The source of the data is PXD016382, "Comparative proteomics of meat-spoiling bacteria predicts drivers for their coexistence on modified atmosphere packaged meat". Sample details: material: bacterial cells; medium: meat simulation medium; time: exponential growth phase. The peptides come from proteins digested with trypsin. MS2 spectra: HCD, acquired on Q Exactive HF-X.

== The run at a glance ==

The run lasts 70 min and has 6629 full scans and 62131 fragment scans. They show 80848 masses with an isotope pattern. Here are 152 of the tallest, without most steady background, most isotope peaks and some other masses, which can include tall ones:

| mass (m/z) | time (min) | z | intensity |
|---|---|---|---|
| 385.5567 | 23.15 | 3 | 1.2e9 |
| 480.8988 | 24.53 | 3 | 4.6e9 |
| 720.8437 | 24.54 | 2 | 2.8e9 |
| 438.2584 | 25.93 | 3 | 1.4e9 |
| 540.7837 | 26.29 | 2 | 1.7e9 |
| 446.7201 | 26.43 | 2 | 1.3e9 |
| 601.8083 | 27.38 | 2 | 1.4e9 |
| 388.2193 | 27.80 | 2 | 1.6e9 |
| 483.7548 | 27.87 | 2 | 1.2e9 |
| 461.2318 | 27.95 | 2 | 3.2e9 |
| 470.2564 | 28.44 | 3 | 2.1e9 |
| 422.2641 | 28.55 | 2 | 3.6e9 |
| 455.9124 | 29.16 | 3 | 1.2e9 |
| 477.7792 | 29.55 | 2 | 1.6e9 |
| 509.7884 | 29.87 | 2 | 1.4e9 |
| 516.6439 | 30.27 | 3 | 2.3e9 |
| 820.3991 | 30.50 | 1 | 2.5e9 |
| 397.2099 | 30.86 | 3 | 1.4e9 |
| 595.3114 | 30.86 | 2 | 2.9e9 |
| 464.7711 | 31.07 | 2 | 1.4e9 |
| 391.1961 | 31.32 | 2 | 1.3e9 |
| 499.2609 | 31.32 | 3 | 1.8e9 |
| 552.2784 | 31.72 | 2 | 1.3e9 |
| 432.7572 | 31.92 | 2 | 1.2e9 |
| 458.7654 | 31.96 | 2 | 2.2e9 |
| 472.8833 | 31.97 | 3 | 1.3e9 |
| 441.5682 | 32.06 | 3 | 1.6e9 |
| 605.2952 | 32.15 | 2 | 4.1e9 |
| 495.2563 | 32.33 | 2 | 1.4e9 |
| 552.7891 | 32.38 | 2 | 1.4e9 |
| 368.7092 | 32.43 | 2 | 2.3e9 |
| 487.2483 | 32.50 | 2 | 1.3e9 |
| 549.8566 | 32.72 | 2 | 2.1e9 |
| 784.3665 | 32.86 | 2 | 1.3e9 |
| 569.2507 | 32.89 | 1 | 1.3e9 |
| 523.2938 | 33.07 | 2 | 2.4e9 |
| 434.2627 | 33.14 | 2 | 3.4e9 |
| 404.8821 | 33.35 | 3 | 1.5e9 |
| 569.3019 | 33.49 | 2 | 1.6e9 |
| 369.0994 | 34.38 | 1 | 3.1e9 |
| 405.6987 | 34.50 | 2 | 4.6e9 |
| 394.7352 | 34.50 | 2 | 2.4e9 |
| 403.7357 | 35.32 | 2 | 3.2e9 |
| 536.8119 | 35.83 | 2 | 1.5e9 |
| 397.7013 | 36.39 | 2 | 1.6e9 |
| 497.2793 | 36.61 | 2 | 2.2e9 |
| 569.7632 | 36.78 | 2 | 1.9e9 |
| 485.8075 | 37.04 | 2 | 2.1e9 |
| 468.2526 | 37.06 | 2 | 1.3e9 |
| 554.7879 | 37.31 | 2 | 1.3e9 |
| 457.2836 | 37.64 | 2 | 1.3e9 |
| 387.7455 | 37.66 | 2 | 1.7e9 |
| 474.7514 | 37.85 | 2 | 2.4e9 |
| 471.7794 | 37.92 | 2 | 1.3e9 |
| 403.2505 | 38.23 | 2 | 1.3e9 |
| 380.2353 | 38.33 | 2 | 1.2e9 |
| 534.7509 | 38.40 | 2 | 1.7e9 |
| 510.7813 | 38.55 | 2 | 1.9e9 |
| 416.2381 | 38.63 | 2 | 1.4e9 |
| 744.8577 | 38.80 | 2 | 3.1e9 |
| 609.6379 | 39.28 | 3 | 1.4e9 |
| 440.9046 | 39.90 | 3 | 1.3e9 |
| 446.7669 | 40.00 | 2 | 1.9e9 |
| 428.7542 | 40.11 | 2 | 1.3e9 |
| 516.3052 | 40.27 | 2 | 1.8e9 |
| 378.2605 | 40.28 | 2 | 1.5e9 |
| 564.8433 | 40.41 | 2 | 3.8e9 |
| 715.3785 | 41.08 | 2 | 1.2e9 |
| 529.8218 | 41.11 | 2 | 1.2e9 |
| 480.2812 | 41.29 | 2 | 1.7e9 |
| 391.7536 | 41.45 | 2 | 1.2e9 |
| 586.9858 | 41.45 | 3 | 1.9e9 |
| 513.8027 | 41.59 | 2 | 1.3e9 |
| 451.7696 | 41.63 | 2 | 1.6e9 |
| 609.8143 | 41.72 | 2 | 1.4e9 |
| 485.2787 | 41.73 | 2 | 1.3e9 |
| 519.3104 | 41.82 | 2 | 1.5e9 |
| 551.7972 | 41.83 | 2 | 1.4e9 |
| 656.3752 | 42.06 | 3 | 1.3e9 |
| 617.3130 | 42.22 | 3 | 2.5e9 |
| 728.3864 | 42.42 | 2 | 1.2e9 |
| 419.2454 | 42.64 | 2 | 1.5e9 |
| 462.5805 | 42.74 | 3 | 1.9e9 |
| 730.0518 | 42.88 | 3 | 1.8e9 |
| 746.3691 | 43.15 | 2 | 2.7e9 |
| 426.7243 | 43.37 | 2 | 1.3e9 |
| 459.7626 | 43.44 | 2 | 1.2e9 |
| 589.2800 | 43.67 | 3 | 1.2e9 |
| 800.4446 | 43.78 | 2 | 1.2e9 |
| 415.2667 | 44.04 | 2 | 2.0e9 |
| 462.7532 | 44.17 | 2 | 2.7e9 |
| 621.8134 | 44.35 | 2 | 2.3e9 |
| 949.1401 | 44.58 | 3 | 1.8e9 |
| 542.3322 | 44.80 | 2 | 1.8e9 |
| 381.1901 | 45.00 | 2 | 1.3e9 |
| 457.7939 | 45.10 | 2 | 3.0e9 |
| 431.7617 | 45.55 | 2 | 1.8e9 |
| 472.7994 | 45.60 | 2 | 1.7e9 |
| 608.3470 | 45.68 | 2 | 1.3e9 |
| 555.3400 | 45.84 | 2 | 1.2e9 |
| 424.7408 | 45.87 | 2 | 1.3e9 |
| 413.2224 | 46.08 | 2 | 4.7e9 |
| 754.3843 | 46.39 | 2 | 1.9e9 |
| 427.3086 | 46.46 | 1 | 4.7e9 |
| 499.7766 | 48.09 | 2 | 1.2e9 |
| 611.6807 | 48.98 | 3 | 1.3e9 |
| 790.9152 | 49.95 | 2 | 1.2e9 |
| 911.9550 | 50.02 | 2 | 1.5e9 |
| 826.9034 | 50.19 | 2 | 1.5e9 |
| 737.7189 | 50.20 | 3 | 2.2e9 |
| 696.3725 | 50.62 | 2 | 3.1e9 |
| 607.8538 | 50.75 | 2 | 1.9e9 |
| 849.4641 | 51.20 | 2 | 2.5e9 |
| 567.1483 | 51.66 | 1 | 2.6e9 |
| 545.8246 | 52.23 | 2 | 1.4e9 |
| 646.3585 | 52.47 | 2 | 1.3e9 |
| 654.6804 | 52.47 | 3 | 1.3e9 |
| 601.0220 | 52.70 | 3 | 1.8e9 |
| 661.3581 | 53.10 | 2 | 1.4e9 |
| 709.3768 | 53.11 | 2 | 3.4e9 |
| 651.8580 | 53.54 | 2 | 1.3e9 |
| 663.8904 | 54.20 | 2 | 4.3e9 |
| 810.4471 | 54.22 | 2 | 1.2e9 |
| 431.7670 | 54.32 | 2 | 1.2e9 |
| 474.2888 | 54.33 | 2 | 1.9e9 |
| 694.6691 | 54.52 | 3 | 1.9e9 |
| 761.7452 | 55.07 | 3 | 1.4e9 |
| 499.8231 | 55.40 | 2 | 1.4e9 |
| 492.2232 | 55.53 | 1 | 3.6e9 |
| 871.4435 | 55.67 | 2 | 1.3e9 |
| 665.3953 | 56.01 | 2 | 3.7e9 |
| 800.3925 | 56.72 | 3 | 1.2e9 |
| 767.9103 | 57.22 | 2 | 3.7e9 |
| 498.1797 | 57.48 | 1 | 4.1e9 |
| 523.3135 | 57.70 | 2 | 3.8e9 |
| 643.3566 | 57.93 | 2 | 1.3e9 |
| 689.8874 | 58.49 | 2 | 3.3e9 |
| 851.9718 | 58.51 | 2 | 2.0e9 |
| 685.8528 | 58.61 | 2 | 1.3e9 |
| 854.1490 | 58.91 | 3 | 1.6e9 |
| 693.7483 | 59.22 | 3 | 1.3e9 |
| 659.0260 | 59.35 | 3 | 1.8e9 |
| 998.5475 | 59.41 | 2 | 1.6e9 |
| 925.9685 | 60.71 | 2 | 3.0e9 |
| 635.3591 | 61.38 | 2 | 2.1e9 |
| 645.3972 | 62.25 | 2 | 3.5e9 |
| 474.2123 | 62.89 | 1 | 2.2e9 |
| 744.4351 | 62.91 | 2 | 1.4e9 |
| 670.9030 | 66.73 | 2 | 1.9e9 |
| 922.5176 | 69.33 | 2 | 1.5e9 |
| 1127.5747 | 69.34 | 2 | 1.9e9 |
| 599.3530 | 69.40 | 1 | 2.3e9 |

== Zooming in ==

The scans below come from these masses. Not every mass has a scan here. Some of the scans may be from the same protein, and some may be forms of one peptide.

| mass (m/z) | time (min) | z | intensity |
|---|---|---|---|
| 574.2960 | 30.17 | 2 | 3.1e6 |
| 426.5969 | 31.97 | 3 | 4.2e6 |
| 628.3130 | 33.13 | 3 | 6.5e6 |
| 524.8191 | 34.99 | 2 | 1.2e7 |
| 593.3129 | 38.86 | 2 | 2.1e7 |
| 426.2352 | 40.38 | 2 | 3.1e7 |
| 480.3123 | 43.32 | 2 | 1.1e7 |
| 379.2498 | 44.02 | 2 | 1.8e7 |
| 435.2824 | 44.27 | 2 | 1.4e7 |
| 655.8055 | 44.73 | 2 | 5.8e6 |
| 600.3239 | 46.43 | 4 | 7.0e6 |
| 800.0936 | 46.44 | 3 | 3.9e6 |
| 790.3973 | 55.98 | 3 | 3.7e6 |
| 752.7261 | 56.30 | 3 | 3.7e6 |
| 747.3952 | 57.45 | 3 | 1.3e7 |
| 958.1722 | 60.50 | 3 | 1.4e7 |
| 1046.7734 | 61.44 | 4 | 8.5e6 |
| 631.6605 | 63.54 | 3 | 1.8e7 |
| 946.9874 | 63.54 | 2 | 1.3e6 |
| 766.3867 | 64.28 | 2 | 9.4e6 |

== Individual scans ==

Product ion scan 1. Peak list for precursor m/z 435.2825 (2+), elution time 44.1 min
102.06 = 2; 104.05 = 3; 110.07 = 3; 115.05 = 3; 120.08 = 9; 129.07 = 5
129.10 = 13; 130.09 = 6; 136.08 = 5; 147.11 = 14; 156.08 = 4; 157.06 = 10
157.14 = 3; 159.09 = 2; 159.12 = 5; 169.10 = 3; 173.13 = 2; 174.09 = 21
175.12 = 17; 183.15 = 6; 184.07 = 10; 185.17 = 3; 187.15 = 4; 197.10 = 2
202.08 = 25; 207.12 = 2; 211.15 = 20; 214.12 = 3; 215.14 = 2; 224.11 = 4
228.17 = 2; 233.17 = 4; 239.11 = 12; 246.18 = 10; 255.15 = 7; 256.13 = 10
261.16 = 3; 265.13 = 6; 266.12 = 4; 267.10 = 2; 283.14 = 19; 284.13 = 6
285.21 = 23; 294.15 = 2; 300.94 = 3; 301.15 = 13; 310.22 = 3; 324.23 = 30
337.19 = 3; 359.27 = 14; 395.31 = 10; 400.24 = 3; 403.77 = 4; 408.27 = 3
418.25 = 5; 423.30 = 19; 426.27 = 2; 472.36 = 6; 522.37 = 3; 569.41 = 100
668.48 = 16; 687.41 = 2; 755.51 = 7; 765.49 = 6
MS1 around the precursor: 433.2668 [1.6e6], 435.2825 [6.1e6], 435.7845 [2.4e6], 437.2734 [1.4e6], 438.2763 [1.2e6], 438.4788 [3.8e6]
Best candidate: NSVPLLVK (confidence 0.99)
Explained peaks:
569.41  y5
324.23  int(PLL)
202.08  b2
285.21  y5^2
174.09  a2
211.15  int(PL)
283.14  b3-H2O
423.30  int(VPLL)
668.48  y6
359.27  y3
147.11  y1
301.15  b3
129.10  y1-H2O
246.18  y2
184.07  b2-H2O
755.51  y7
183.15  int(PL-CO)
130.09  y1-NH3
472.36  y4
284.13  b3-NH3
310.22  int(VPL)
426.27  prec-H2O^2
228.17  y2-H2O

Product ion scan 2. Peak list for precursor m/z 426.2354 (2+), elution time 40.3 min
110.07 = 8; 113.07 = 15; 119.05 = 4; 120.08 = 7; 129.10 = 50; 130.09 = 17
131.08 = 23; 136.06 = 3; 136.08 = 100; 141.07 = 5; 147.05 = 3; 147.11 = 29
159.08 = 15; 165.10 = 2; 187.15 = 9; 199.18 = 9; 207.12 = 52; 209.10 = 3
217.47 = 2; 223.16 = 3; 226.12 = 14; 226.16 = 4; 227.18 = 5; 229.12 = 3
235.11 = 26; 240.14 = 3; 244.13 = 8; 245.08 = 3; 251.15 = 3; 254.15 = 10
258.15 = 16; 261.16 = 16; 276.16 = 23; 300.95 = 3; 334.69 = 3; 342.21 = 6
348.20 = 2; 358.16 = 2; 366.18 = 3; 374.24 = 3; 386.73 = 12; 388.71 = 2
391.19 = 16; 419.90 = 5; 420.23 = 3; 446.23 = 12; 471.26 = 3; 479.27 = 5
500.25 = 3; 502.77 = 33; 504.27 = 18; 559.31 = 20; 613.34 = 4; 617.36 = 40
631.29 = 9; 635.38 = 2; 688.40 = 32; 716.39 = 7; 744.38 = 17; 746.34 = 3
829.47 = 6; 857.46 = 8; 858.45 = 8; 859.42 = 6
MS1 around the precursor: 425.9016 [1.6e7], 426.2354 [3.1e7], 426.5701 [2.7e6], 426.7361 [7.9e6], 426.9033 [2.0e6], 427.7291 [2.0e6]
Best candidate: YALLDEK (confidence 0.99)
Explained peaks:
136.08  immonium Y
207.12  a2
129.10  y1-H2O
617.36  y5
688.40  y6
147.11  y1
235.11  b2
276.16  y2
504.27  y4
130.09  y1-NH3
391.19  y3
258.15  y2-H2O
199.18  int(LL-CO)
342.21  int(LLD)
227.18  int(LL)
229.12  int(LD)
245.08  int(DE)
358.16  int(LDE)
348.20  b3

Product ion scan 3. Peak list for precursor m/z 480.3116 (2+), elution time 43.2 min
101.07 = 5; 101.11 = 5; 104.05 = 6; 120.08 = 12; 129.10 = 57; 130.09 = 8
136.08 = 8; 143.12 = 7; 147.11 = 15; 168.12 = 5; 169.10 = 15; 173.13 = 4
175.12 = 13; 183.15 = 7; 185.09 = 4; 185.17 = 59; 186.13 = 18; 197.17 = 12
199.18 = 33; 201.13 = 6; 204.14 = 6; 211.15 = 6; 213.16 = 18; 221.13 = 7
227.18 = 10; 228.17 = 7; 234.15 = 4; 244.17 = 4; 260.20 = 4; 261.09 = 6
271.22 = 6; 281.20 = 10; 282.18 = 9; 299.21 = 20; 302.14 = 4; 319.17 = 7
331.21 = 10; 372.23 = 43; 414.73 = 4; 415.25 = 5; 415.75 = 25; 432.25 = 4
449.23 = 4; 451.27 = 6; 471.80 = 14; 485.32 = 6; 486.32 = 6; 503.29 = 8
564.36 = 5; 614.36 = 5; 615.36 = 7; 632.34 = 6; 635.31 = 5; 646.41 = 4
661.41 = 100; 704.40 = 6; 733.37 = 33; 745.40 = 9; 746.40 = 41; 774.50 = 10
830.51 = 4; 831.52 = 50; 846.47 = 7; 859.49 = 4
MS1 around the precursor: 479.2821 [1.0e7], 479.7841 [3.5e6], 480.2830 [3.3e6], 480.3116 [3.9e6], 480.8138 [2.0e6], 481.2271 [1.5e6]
Best candidate: KGLPIYLR (confidence 0.99)
Explained peaks:
661.41  y5
831.52  y7
299.21  b3
186.13  b2
169.10  b2-NH3
471.80  prec-NH3^2
175.12  y1
281.20  b3-H2O
331.21  y5^2
774.50  y6
282.18  b3-NH3
136.08  immonium Y
271.22  a3
451.27  y3
564.36  y4
168.12  b2-H2O
101.11  a1
Probable second peptide in the scan: VIMEIPAGK, charge 2, m/z 479.28; its peaks: y1 147.11, y2 204.14, b2 213.16, y4 372.23, y5 485.32, y6 614.36, y7 745.40

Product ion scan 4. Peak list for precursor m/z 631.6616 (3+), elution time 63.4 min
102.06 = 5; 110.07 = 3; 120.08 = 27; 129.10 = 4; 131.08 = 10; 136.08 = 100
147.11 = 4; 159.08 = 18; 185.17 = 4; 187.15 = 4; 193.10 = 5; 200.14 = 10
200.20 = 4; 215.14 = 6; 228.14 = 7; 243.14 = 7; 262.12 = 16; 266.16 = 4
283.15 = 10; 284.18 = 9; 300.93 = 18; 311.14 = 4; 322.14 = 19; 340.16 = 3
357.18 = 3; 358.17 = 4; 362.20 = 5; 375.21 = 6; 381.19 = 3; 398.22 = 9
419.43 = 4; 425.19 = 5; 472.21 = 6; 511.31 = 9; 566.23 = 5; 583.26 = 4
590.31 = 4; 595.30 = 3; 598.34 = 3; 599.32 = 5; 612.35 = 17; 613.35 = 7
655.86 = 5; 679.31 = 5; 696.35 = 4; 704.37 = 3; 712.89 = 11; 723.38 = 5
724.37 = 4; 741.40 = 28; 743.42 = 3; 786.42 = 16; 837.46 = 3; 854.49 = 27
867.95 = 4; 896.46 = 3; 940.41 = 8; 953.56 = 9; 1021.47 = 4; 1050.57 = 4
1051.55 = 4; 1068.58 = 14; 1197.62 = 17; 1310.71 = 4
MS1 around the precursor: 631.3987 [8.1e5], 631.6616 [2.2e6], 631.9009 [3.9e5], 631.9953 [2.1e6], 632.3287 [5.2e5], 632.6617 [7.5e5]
Best candidate: TGYFNLEDVLETLNHK (confidence 0.99)
Explained peaks:
136.08  immonium Y
741.40  y6
854.49  y7
120.08  immonium F
322.14  b3
159.08  b2
1197.62  y10
612.35  y5
786.42  y13^2
262.12  int(FN)
1068.58  y9
712.89  y12^2
283.15  int(YF-CO)
200.14  int(NL-CO)
131.08  a2
398.22  y3
284.18  y2
953.56  y8
511.31  y4
940.41  b8
228.14  int(NL)
243.14  int(LE)
215.14  int(TL)
375.21  int(FNL)
472.21  int(NLED)
362.20  y6-H2O^2
566.23  b5-NH3
599.32  y10^2
723.38  y6-H2O
425.19  int(YFN)
679.31  b6-NH3
102.06  immonium E
655.86  y11^2
358.17  int(LED)
1310.71  y11
724.37  y6-NH3
696.35  b6
266.16  y2-H2O
311.14  int(YF)
1051.55  y9-NH3
187.15  int(TL-CO)
867.95  y14^2
147.11  y1
1021.47  b9-H2O
129.10  y1-H2O
583.26  b5
1050.57  y9-H2O
590.31  y10-H2O^2
381.19  y3-NH3
837.46  y7-NH3
896.46  y15^2
357.18  int(NLE)
110.07  immonium H
340.16  int(LED-H2O)
704.37  y12-NH3^2

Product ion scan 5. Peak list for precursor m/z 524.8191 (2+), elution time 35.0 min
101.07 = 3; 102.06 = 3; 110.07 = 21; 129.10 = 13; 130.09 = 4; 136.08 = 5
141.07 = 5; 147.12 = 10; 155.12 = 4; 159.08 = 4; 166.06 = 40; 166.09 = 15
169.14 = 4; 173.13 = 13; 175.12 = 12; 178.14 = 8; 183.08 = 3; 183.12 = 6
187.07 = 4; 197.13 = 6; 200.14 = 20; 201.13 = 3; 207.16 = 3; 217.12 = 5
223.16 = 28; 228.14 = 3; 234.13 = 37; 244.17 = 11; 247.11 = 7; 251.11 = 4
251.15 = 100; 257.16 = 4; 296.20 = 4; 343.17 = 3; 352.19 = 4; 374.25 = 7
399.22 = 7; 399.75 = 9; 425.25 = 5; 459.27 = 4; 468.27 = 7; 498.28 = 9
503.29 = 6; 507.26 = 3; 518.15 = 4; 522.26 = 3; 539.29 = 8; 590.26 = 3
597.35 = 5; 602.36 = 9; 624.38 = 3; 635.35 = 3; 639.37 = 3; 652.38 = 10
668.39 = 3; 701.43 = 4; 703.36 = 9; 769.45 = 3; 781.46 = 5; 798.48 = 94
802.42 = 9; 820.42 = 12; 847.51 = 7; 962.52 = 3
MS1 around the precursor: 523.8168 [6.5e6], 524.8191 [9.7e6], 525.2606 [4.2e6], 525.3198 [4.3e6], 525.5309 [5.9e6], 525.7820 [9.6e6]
Best candidate: LHPVVENLK (confidence 0.99)
Explained peaks:
251.15  b2
798.48  y7
223.16  a2
110.07  immonium H
200.14  int(NL-CO)
129.10  y1-H2O
147.12  y1
652.38  int(PVVENL)
602.36  y5
399.75  y7^2
539.29  int(PVVEN)
374.25  y3
468.27  y8^2
503.29  y4
197.13  int(PV)
781.46  y7-NH3
425.25  int(PVVE)
130.09  y1-NH3
296.20  int(PVV)
459.27  y8-H2O^2
701.43  y6
169.14  int(PV-CO)
343.17  int(VEN)
228.14  int(NL)
102.06  immonium E

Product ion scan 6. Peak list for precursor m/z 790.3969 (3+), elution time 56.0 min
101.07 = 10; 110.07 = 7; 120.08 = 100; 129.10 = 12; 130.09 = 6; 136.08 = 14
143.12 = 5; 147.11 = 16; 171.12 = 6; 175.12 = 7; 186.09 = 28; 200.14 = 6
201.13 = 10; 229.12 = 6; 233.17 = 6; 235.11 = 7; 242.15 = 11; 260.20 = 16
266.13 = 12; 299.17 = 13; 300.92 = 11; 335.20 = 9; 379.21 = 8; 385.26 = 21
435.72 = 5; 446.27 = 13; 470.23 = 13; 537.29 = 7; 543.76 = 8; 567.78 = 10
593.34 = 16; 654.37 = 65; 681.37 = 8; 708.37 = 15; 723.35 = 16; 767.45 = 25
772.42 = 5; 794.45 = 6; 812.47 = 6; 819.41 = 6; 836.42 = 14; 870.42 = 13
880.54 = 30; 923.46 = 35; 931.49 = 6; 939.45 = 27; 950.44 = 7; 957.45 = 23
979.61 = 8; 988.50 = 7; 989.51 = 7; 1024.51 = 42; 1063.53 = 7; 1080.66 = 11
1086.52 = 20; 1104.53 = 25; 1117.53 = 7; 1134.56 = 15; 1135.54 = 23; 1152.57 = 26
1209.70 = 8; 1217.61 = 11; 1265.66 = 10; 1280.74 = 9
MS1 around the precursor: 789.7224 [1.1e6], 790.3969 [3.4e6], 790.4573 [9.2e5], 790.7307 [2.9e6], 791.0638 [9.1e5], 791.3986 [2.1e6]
Best candidate: GAHLSAGEFSFIQTSQDFGELK (confidence 0.99)
Explained peaks:
120.08  immonium F
1024.51  y9
923.46  y8
939.45  b10-H2O
1152.57  y10
1104.53  b11
957.45  b10
1135.54  y10-NH3
1086.52  b11-H2O
260.20  y2
723.35  b8
147.11  y1
593.34  y5
708.37  y6
1134.56  y10-H2O
836.42  y7
870.42  b9
470.23  b10-H2O^2
446.27  y4
129.10  y1-H2O
266.13  b3
242.15  int(IQ)
1217.61  b12
567.78  y10-H2O^2
1265.66  y11
201.13  int(LS)
101.07  a2
543.76  b11-H2O^2
379.21  b4
110.07  immonium H
537.29  b6
235.11  int(FS)
819.41  y7-NH3
130.09  y1-NH3
435.72  b9^2

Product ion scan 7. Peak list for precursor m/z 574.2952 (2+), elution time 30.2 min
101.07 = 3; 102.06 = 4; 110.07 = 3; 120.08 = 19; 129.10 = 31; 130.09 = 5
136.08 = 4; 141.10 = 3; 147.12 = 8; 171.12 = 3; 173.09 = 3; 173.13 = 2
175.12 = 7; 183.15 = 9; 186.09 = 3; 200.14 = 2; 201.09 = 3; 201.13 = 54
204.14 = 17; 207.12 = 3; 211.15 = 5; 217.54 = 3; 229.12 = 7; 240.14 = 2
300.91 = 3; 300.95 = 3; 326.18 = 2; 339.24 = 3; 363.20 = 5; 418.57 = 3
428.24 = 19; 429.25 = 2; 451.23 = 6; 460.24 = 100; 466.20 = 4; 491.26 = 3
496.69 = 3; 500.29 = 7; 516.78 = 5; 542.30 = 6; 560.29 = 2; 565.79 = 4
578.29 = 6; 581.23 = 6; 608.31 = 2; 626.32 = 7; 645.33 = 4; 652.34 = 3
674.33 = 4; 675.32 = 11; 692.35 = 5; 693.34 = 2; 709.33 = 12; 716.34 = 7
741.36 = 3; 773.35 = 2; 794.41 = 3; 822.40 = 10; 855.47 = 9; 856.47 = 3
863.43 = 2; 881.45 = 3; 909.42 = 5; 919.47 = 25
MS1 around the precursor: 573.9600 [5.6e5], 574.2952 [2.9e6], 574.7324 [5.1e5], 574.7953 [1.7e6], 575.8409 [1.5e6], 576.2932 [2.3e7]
Best candidate: DIPLKDM[Oxidation]DGK (confidence 0.99)
Explained peaks:
460.24  y8^2
201.13  a2
129.10  y1-H2O
919.47  y8
428.24  y8-CH4SO^2
204.14  y2
709.33  y6
855.47  y8-CH4SO
183.15  int(IP-CO)
147.12  y1
229.12  b2
451.23  y8-H2O^2
581.23  y5
516.78  y9^2
211.15  int(IP)
130.09  y1-NH3
645.33  y6-CH4SO
565.79  prec-NH3^2
466.20  y4
339.24  int(PLK)
326.18  b3

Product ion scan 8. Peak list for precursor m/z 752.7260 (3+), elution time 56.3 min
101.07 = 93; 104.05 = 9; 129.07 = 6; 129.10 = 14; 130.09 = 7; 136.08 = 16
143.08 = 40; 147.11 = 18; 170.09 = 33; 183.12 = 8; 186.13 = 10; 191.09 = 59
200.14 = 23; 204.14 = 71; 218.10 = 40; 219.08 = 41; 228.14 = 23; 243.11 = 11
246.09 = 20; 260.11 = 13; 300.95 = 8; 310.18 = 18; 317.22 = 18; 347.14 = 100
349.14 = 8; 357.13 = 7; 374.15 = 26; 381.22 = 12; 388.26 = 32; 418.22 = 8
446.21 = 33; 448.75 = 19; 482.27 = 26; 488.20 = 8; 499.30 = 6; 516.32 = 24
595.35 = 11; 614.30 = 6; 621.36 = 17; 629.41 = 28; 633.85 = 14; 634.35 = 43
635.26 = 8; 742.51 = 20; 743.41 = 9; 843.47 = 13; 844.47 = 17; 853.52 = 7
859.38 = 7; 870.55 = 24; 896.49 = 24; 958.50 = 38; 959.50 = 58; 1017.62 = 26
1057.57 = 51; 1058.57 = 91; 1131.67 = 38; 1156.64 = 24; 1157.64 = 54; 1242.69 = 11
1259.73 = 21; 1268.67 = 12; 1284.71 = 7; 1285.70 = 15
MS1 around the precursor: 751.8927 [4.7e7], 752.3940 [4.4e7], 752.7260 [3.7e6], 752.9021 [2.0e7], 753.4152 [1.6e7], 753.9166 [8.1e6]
Best candidate: M[Oxidation]EGVHNLTSLYVPPLALDDR (confidence 0.60)
Explained peaks:
896.49  y8
448.75  y8^2
136.08  immonium Y
104.05  immonium M

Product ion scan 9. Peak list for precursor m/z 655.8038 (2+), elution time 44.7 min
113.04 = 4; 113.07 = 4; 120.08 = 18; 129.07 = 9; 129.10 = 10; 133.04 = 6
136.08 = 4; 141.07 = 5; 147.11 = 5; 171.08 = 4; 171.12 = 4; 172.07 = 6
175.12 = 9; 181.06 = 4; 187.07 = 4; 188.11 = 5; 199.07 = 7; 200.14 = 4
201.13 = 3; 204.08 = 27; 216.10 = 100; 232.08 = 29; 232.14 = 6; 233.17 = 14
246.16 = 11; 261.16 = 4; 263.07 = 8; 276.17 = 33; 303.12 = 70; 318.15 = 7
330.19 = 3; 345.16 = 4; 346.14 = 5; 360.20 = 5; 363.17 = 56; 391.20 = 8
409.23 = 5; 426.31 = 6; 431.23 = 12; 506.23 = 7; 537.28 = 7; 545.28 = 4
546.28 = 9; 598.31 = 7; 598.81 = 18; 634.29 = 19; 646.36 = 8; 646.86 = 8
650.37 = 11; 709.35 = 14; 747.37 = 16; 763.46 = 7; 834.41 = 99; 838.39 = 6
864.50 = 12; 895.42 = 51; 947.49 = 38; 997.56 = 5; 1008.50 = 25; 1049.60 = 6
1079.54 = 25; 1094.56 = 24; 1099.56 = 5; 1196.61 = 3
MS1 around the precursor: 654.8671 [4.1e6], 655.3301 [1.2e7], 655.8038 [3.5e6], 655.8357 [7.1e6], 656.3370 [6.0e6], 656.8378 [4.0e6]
Best candidate: C[Carbamidomethyl]AALGEYWQGR (confidence 0.90)
Explained peaks:
303.12  b3
895.42  y7
232.08  b2
204.08  a2
1008.50  y8
1079.54  y9
709.35  y5
546.28  y4
175.12  y1
133.04  a1
232.14  y2
838.39  y6
360.20  y3
136.08  immonium Y
Probable second peptide in the scan: TNFISIQDDTR, charge 2, m/z 655.33; its peaks: b2 216.10, y2 276.17, b3 363.17, y3 391.20, y4 506.23, y5 634.29, y6 747.37, y7 834.41, y8 947.49, y9 1094.56

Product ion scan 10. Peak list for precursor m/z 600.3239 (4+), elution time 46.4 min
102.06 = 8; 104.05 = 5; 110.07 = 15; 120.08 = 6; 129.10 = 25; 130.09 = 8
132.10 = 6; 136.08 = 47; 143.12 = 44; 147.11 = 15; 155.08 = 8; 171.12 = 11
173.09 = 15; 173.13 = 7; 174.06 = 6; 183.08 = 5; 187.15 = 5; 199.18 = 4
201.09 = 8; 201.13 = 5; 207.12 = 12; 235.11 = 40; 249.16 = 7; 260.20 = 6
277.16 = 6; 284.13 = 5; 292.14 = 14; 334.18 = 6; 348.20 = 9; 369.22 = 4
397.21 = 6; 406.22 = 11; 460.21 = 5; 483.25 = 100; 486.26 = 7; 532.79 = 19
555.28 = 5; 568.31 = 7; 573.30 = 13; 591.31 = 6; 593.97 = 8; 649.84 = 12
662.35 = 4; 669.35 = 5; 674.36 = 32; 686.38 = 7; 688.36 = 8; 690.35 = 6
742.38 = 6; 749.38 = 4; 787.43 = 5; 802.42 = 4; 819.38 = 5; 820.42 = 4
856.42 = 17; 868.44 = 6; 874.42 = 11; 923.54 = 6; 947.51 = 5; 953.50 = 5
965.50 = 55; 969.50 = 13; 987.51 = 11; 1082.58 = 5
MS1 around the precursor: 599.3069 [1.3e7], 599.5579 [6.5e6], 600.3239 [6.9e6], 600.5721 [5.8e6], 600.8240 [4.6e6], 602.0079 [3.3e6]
Best candidate: EATISKEDIIYAVPGHPMVAEK (confidence 0.99)
Explained peaks:
483.25  y9^2
965.50  y9
136.08  immonium Y
143.12  int(AV-CO)
235.11  int(YA)
674.36  y6
129.10  y1-H2O
532.79  y10^2
856.42  b8-H2O
147.11  y1
110.07  immonium H
173.09  a2
292.14  int(PGH)
969.50  b9-H2O
207.12  int(YA-CO)
649.84  y12^2
987.51  b9
406.22  y7^2
874.42  b8
171.12  int(AV)
348.20  int(IYA)
102.06  a1
201.09  b2
130.09  y1-NH3
155.08  int(PG)
568.31  y11^2
249.16  int(IY-CO)
173.13  int(IS-CO)
486.26  int(KEDI)
742.38  b7-NH3
397.21  b4-H2O
334.18  int(YAV)
868.44  y8
277.16  int(IY)
1082.58  b10-H2O
183.08  b2-H2O
460.21  int(SKED)
201.13  int(IS)
284.13  b3-H2O
104.05  immonium M

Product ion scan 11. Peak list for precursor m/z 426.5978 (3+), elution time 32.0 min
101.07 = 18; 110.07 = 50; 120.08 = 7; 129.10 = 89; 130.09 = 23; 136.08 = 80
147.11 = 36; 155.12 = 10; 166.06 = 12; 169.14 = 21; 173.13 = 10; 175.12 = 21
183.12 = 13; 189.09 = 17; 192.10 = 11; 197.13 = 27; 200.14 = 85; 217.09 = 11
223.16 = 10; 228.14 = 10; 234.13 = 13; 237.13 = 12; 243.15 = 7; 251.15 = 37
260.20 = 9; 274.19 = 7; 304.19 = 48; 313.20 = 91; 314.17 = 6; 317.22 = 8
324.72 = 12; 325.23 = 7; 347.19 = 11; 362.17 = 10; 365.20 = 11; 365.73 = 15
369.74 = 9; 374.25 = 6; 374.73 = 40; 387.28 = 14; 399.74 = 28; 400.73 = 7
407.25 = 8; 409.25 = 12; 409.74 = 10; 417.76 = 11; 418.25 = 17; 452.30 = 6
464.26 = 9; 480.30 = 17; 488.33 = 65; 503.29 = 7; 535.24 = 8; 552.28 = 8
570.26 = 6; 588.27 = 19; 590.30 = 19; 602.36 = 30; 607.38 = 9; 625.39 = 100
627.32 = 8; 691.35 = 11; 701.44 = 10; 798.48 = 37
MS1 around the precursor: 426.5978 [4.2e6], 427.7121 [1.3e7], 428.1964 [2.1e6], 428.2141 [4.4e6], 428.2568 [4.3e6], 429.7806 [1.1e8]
Relative to scan 5, this peptide measures about 229.15 Da heavier. Shared peaks include that scan's y1, y3, y4, y5, y6, y7 and y7^2. Moved by the same mass: scan 5's b2 to 480.30 (b4 here).
Best candidate: TKLHPVVENLK (confidence 0.99)
Explained peaks:
129.10  y1-H2O
110.07  immonium H
798.48  y7
147.11  y1
602.36  y5
399.74  y7^2
130.09  y1-NH3
480.30  b4
701.44  y6
260.20  y2
503.29  y4
325.23  b3-H2O
374.25  y3
452.30  a4

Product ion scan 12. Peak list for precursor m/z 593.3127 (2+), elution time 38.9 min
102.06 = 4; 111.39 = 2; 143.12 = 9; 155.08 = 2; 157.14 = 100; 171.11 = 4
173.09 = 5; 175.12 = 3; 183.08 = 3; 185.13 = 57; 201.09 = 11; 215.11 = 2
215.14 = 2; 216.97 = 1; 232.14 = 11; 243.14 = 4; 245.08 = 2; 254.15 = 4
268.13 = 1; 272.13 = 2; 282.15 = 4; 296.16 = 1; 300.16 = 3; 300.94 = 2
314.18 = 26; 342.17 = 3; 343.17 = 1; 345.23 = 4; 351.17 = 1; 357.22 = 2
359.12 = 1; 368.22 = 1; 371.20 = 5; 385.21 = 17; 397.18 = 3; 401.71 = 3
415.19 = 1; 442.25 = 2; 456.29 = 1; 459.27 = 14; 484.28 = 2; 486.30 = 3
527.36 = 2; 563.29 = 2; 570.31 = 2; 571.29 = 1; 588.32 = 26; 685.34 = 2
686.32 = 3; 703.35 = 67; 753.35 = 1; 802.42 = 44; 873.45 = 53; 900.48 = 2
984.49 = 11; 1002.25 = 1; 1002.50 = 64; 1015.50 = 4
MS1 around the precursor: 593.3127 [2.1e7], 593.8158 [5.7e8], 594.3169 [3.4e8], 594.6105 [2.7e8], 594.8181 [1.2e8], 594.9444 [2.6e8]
Best candidate: AVDDEEPLAVK (confidence 0.90)
Explained peaks:
143.12  a2
1015.50  y9
171.11  b2
527.36  y5
900.48  y8
268.13  b3-H2O

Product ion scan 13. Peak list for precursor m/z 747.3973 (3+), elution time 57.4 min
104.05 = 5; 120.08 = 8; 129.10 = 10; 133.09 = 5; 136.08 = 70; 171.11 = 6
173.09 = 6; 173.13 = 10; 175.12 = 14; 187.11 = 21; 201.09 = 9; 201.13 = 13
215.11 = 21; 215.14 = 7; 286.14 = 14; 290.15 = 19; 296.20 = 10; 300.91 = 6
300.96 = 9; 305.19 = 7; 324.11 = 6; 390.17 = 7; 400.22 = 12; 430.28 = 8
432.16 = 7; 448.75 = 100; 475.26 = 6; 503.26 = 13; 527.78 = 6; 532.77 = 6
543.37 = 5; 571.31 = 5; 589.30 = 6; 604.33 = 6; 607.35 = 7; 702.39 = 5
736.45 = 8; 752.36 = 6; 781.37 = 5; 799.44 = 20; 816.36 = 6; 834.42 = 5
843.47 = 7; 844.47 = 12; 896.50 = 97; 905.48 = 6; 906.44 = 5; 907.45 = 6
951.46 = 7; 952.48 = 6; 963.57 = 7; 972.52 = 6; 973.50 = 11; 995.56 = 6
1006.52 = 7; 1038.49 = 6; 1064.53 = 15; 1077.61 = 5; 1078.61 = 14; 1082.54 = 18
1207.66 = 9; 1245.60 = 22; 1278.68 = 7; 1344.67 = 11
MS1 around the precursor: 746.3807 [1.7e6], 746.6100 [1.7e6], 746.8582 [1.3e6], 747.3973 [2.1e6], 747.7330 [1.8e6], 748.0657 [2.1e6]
Best candidate: MEGVHNLTSLYVPPLALDDR (confidence 0.90)
Explained peaks:
448.75  y8^2
896.50  y8
136.08  immonium Y
1245.60  b11
799.44  y7
290.15  y2
1082.54  b10
1064.53  b10-H2O
286.14  int(EGV)
175.12  y1
201.13  int(SL)
400.22  y7^2
1344.67  b12
173.13  int(SL-CO)
607.35  int(PPLALD)
215.14  int(LT)
589.30  y5
532.77  b10-H2O^2
995.56  y9
781.37  b7
702.39  y6
104.05  immonium M

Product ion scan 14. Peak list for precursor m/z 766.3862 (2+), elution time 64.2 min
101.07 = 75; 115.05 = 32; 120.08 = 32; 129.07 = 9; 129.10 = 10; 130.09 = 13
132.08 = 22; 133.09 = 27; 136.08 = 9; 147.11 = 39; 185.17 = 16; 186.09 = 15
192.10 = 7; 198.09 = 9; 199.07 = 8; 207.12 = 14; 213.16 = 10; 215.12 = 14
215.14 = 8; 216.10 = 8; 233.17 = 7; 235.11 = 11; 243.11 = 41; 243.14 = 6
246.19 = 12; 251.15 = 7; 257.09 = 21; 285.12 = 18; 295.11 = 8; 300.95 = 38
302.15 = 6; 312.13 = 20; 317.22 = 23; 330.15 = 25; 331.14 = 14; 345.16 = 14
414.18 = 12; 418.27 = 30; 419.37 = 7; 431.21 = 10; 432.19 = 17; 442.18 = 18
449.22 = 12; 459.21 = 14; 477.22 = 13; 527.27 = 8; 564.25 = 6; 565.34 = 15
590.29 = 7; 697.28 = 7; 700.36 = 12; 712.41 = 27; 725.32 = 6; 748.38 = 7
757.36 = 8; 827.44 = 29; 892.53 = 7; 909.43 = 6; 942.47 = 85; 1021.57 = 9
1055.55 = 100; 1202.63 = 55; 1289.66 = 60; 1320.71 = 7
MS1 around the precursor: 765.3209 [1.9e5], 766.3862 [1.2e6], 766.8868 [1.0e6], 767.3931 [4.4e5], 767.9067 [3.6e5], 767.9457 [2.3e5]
Best candidate: GGQSFLDDFFTAVK (confidence 0.99)
Explained peaks:
1055.55  y9
942.47  y8
101.07  immonium Q
1289.66  y11
1202.63  y10
243.11  b3
147.11  y1
120.08  immonium F
115.05  b2
418.27  y4
827.44  y7
712.41  y6
330.15  b4
317.22  y3
312.13  b4-H2O
186.09  int(GQ)
565.34  y5
215.12  a3
207.12  int(SF-CO)
459.21  b5-H2O
477.22  b5
130.09  y1-NH3
246.19  y2
700.36  y12-H2O^2
449.22  a5
235.11  int(SF)
129.10  y1-H2O
198.09  int(QS-H2O)
216.10  int(QS)
302.15  a4

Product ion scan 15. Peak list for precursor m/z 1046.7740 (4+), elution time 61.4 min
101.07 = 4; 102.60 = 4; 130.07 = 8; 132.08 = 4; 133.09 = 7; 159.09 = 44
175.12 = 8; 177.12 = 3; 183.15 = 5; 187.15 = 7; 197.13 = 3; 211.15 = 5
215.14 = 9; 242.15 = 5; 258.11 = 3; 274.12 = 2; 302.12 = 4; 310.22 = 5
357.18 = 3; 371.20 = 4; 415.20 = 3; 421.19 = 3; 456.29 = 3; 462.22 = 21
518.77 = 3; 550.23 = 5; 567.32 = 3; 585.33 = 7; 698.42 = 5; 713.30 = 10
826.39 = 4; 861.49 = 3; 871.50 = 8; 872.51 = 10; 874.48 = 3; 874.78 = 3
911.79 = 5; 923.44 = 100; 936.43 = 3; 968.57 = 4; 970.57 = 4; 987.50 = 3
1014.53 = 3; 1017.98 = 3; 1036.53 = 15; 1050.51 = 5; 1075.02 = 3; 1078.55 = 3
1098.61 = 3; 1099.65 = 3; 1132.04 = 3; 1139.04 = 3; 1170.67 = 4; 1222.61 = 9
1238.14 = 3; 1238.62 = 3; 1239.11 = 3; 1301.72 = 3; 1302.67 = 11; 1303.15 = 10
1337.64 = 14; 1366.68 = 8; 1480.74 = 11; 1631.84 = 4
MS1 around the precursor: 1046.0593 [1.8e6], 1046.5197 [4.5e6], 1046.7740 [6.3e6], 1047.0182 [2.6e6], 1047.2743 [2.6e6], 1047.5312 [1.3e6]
Best candidate: LTLQEIYPDDHQVALVHSAGSEAEQIDWLPLYEMDR at M+2 (confidence 0.90)
Explained peaks:
923.44  y7
159.09  immonium W
462.22  y7^2
1036.53  y8
1337.64  y10
1480.74  b27^2
713.30  y5
215.14  b2
1222.61  y9
1366.68  b25^2
175.12  y1
585.33  b5
187.15  a2
183.15  int(LP-CO)
310.22  b3-H2O
698.42  b6
242.15  int(LQ)
211.15  int(LP)
826.39  y6
371.20  int(LQE)
302.12  int(DW)
101.07  immonium Q
197.13  b2-H2O
415.20  int(IDW)
987.50  b27^3
421.19  y3
456.29  b4
861.49  b7
258.11  int(QE)
518.77  y8^2
1017.98  y17-NH3^2
357.18  int(QID)
567.32  b5-H2O
274.12  int(DW-CO)

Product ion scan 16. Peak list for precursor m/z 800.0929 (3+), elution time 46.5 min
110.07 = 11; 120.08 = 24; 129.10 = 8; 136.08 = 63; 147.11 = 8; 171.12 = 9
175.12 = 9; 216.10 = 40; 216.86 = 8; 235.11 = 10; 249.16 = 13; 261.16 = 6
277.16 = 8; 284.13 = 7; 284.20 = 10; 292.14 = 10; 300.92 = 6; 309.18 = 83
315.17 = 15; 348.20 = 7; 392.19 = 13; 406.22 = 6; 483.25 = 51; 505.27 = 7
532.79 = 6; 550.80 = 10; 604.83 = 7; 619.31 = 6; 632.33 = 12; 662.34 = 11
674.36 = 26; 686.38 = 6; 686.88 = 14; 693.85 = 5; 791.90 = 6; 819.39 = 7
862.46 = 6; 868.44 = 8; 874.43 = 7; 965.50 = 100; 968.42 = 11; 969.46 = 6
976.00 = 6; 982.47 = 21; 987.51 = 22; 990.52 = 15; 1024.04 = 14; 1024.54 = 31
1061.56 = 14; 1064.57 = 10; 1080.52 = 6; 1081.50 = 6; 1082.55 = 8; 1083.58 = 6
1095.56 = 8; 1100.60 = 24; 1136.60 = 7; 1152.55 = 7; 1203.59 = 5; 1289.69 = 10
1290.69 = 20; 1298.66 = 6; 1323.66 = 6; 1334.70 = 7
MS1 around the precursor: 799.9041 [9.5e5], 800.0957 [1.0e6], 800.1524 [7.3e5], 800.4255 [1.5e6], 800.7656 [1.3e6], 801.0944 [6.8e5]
The same neutral mass as scan 10, at another charge and at about the same time. Recurring here: that scan's b9, y1, y6, y7^2, y8, y9, y9^2 and y10^2.
Best candidate: EATISKEDIIYAVPGHPMVAEK (confidence 0.90)
Explained peaks:
965.50  y9
136.08  immonium Y
483.25  y9^2
674.36  y6
1100.60  b10
987.51  b9
249.16  int(IY-CO)
632.33  b11^2
110.07  immonium H
1064.57  y10
550.80  b10^2
292.14  int(PGH)
235.11  int(YA)
171.12  int(AV)
277.16  int(IY)
129.10  y1-H2O
868.44  y8
147.11  y1
348.20  int(IYA)
1334.70  b12
505.27  int(DIIY)
284.13  b3-H2O
874.43  b8
532.79  y10^2
619.31  int(PGHPMV)
1298.66  y12
406.22  y7^2
1083.58  b10-NH3

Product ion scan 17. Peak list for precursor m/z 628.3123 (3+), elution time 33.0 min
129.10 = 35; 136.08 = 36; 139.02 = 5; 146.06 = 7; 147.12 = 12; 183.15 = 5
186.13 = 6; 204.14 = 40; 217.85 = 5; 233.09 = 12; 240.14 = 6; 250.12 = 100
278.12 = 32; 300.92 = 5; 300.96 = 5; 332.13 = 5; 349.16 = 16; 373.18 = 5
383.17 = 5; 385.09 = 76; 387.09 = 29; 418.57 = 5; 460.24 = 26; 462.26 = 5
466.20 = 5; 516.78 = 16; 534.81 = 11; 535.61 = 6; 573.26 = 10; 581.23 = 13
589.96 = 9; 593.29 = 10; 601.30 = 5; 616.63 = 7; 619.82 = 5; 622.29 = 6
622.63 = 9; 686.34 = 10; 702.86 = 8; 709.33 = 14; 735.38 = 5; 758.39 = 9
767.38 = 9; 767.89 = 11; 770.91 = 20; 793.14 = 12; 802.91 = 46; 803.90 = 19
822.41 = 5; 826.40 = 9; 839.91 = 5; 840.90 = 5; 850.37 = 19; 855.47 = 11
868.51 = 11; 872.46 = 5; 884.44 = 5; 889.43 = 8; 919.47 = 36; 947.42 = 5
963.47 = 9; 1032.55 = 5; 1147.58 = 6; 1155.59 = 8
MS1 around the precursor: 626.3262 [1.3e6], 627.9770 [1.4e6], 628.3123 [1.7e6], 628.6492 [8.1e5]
Best candidate: NYAEEKDIPLKDM[Oxidation]DGK at M+1 (confidence 0.99)
Explained peaks:
250.12  a2
802.91  y14^2
204.14  y2
919.47  y8
136.08  immonium Y
129.10  y1-H2O
278.12  b2
460.24  y8^2
770.91  y14-CH4SO^2
850.37  b7
349.16  b3
516.78  y9^2
709.33  y6
581.23  y5
147.12  y1
767.89  y13^2 iso1
855.47  y8-CH4SO
767.38  y13^2
758.39  y13-H2O^2
963.47  b8
589.96  y15^3
702.86  y12^2
1155.59  b10-H2O
622.29  prec-NH3^3
1147.58  y10
186.13  y2-H2O
535.61  y14^3
332.13  b3-NH3
373.18  int(EKD)
884.44  y15^2
466.20  y4
822.41  y7
1032.55  y9
839.91  b14^2

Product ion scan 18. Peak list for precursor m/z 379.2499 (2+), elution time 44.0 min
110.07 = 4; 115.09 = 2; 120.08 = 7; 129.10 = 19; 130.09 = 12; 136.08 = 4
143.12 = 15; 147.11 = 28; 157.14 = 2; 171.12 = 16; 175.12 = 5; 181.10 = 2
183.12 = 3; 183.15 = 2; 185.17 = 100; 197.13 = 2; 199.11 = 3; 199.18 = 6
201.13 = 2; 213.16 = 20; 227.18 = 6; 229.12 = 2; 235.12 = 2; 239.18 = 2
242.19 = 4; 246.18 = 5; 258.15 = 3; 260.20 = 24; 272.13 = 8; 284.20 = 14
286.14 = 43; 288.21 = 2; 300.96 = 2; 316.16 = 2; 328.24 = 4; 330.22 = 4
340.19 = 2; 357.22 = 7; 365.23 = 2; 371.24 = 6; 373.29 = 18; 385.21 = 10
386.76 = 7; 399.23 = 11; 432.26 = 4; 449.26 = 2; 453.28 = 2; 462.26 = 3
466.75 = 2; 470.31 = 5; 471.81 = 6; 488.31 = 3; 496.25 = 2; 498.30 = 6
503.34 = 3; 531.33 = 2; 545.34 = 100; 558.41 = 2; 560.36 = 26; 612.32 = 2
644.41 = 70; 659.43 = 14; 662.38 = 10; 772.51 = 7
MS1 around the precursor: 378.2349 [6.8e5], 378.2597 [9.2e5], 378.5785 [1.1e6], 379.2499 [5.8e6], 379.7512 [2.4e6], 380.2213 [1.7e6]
Best candidate: IVGDLLK (confidence 0.99)
Explained peaks:
185.17  a2
545.34  y5
644.41  y6
286.14  int(GDL)
147.11  y1
260.20  y2
213.16  b2
129.10  y1-H2O
373.29  y3
130.09  y1-NH3
399.23  int(GDLL)
385.21  b4
272.13  int(VGD)
357.22  a4
199.18  int(LL-CO)
498.30  b5
227.18  int(LL)
470.31  y4-H2O
242.19  a3
488.31  y4
201.13  int(DL-CO)
229.12  int(DL)

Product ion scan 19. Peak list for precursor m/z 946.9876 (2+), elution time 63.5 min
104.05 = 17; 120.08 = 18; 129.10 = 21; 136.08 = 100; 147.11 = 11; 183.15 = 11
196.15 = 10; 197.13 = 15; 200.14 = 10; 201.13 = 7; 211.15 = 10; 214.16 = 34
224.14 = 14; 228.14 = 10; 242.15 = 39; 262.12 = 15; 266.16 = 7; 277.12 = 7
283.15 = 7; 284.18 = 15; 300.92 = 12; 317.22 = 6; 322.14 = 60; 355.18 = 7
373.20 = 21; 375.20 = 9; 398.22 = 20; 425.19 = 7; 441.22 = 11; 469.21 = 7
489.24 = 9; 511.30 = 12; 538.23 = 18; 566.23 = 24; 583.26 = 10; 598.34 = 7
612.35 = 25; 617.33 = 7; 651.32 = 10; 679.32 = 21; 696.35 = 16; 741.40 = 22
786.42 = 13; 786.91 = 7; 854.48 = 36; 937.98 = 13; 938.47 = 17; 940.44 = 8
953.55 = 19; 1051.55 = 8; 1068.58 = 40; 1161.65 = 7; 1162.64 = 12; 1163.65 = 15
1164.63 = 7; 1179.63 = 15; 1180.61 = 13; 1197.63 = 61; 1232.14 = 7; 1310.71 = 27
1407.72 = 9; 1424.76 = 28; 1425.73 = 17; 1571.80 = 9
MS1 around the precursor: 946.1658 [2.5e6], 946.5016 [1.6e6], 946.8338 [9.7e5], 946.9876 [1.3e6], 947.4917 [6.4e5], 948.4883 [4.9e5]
The same neutral mass as scan 4, at another charge and at about the same time. Recurring here: that scan's y5, y6, y7, y8, y9, y10, y11 and y13^2.
Best candidate: TGYFNLEDVLETLNHK (confidence 0.99)
Explained peaks:
136.08  immonium Y
1197.63  y10
322.14  b3
1068.58  y9
854.48  y7
1424.76  y12
1310.71  y11
612.35  y5
566.23  b5-NH3
741.40  y6
679.32  b6-NH3
129.10  y1-H2O
398.22  y3
953.55  y8
120.08  immonium F
938.47  prec-NH3^2
696.35  b6
262.12  int(FN)
284.18  y2
1180.61  y10-NH3
937.98  prec-H2O^2
786.42  y13^2
511.30  y4
441.22  a4
147.11  y1
583.26  b5
200.14  int(NL-CO)
228.14  int(NL)
1407.72  y12-NH3
1051.55  y9-NH3
425.19  int(YFN)
469.21  b4
266.16  y2-H2O

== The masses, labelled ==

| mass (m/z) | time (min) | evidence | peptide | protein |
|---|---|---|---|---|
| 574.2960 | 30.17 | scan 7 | DIPLKDM[Oxidation]DGK | ROK family protein (A0AAW9JLD6) |
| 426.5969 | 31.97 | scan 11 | TKLHPVVENLK | MazG nucleotide pyrophosphohydrolase domain-containing protein (A0AAW9JN55) |
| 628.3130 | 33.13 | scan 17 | NYAEEKDIPLKDM[Oxidation]DGK at M+1 | ROK family protein (A0AAW9JLD6) |
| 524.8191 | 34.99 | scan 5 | LHPVVENLK | MazG nucleotide pyrophosphohydrolase domain-containing protein (A0AAW9JN55) |
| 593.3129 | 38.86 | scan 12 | AVDDEEPLAVK | ROK family protein (A0AAW9JLD6) |
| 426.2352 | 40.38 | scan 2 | YALLDEK | ROK family protein (A0AAW9JLD6) |
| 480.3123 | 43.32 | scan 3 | KGLPIYLR | MazG nucleotide pyrophosphohydrolase domain-containing protein (A0AAW9JN55) |
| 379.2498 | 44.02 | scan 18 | IVGDLLK | MazG nucleotide pyrophosphohydrolase domain-containing protein (A0AAW9JN55) |
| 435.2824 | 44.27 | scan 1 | NSVPLLVK | ROK family protein (A0AAW9JLD6) |
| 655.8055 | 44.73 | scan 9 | C[Carbamidomethyl]AALGEYWQGR | ROK family protein (A0AAW9JLD6) |
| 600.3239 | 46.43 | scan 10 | EATISKEDIIYAVPGHPMVAEK | MazG nucleotide pyrophosphohydrolase domain-containing protein (A0AAW9JN55) |
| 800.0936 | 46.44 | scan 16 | EATISKEDIIYAVPGHPMVAEK | MazG nucleotide pyrophosphohydrolase domain-containing protein (A0AAW9JN55) |
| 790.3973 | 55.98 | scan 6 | GAHLSAGEFSFIQTSQDFGELK | ROK family protein (A0AAW9JLD6) |
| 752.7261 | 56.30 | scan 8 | M[Oxidation]EGVHNLTSLYVPPLALDDR (uncertain) | MazG nucleotide pyrophosphohydrolase domain-containing protein (A0AAW9JN55), if the peptide is right |
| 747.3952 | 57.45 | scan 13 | MEGVHNLTSLYVPPLALDDR | MazG nucleotide pyrophosphohydrolase domain-containing protein (A0AAW9JN55) |
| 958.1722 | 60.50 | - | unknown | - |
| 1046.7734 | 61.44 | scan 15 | LTLQEIYPDDHQVALVHSAGSEAEQIDWLPLYEMDR at M+2 | MazG nucleotide pyrophosphohydrolase domain-containing protein (A0AAW9JN55) |
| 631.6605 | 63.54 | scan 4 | TGYFNLEDVLETLNHK | MazG nucleotide pyrophosphohydrolase domain-containing protein (A0AAW9JN55) |
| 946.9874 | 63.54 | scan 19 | TGYFNLEDVLETLNHK | MazG nucleotide pyrophosphohydrolase domain-containing protein (A0AAW9JN55) |
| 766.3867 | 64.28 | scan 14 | GGQSFLDDFFTAVK | MazG nucleotide pyrophosphohydrolase domain-containing protein (A0AAW9JN55) |

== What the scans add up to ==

- Scans 1, 2, 6, 7, 9, 12 and 17: 7 peptides of ROK family protein (RAK27_01630, A0AAW9JLD6). These scans cover residues 16-22, 108-118, 147-168, 175-198 and 203-213 of its 300 residues.
- Scans 3, 4, 5, 10, 11, 13, 14, 15, 16, 18 and 19: 9 peptides of MazG nucleotide pyrophosphohydrolase domain-containing protein (RAK27_04195, A0AAW9JN55). These scans cover residues 27-45, 71-99, 117-130, 172-227 and 302-317 of its 353 residues. Scan 8 may belong here too.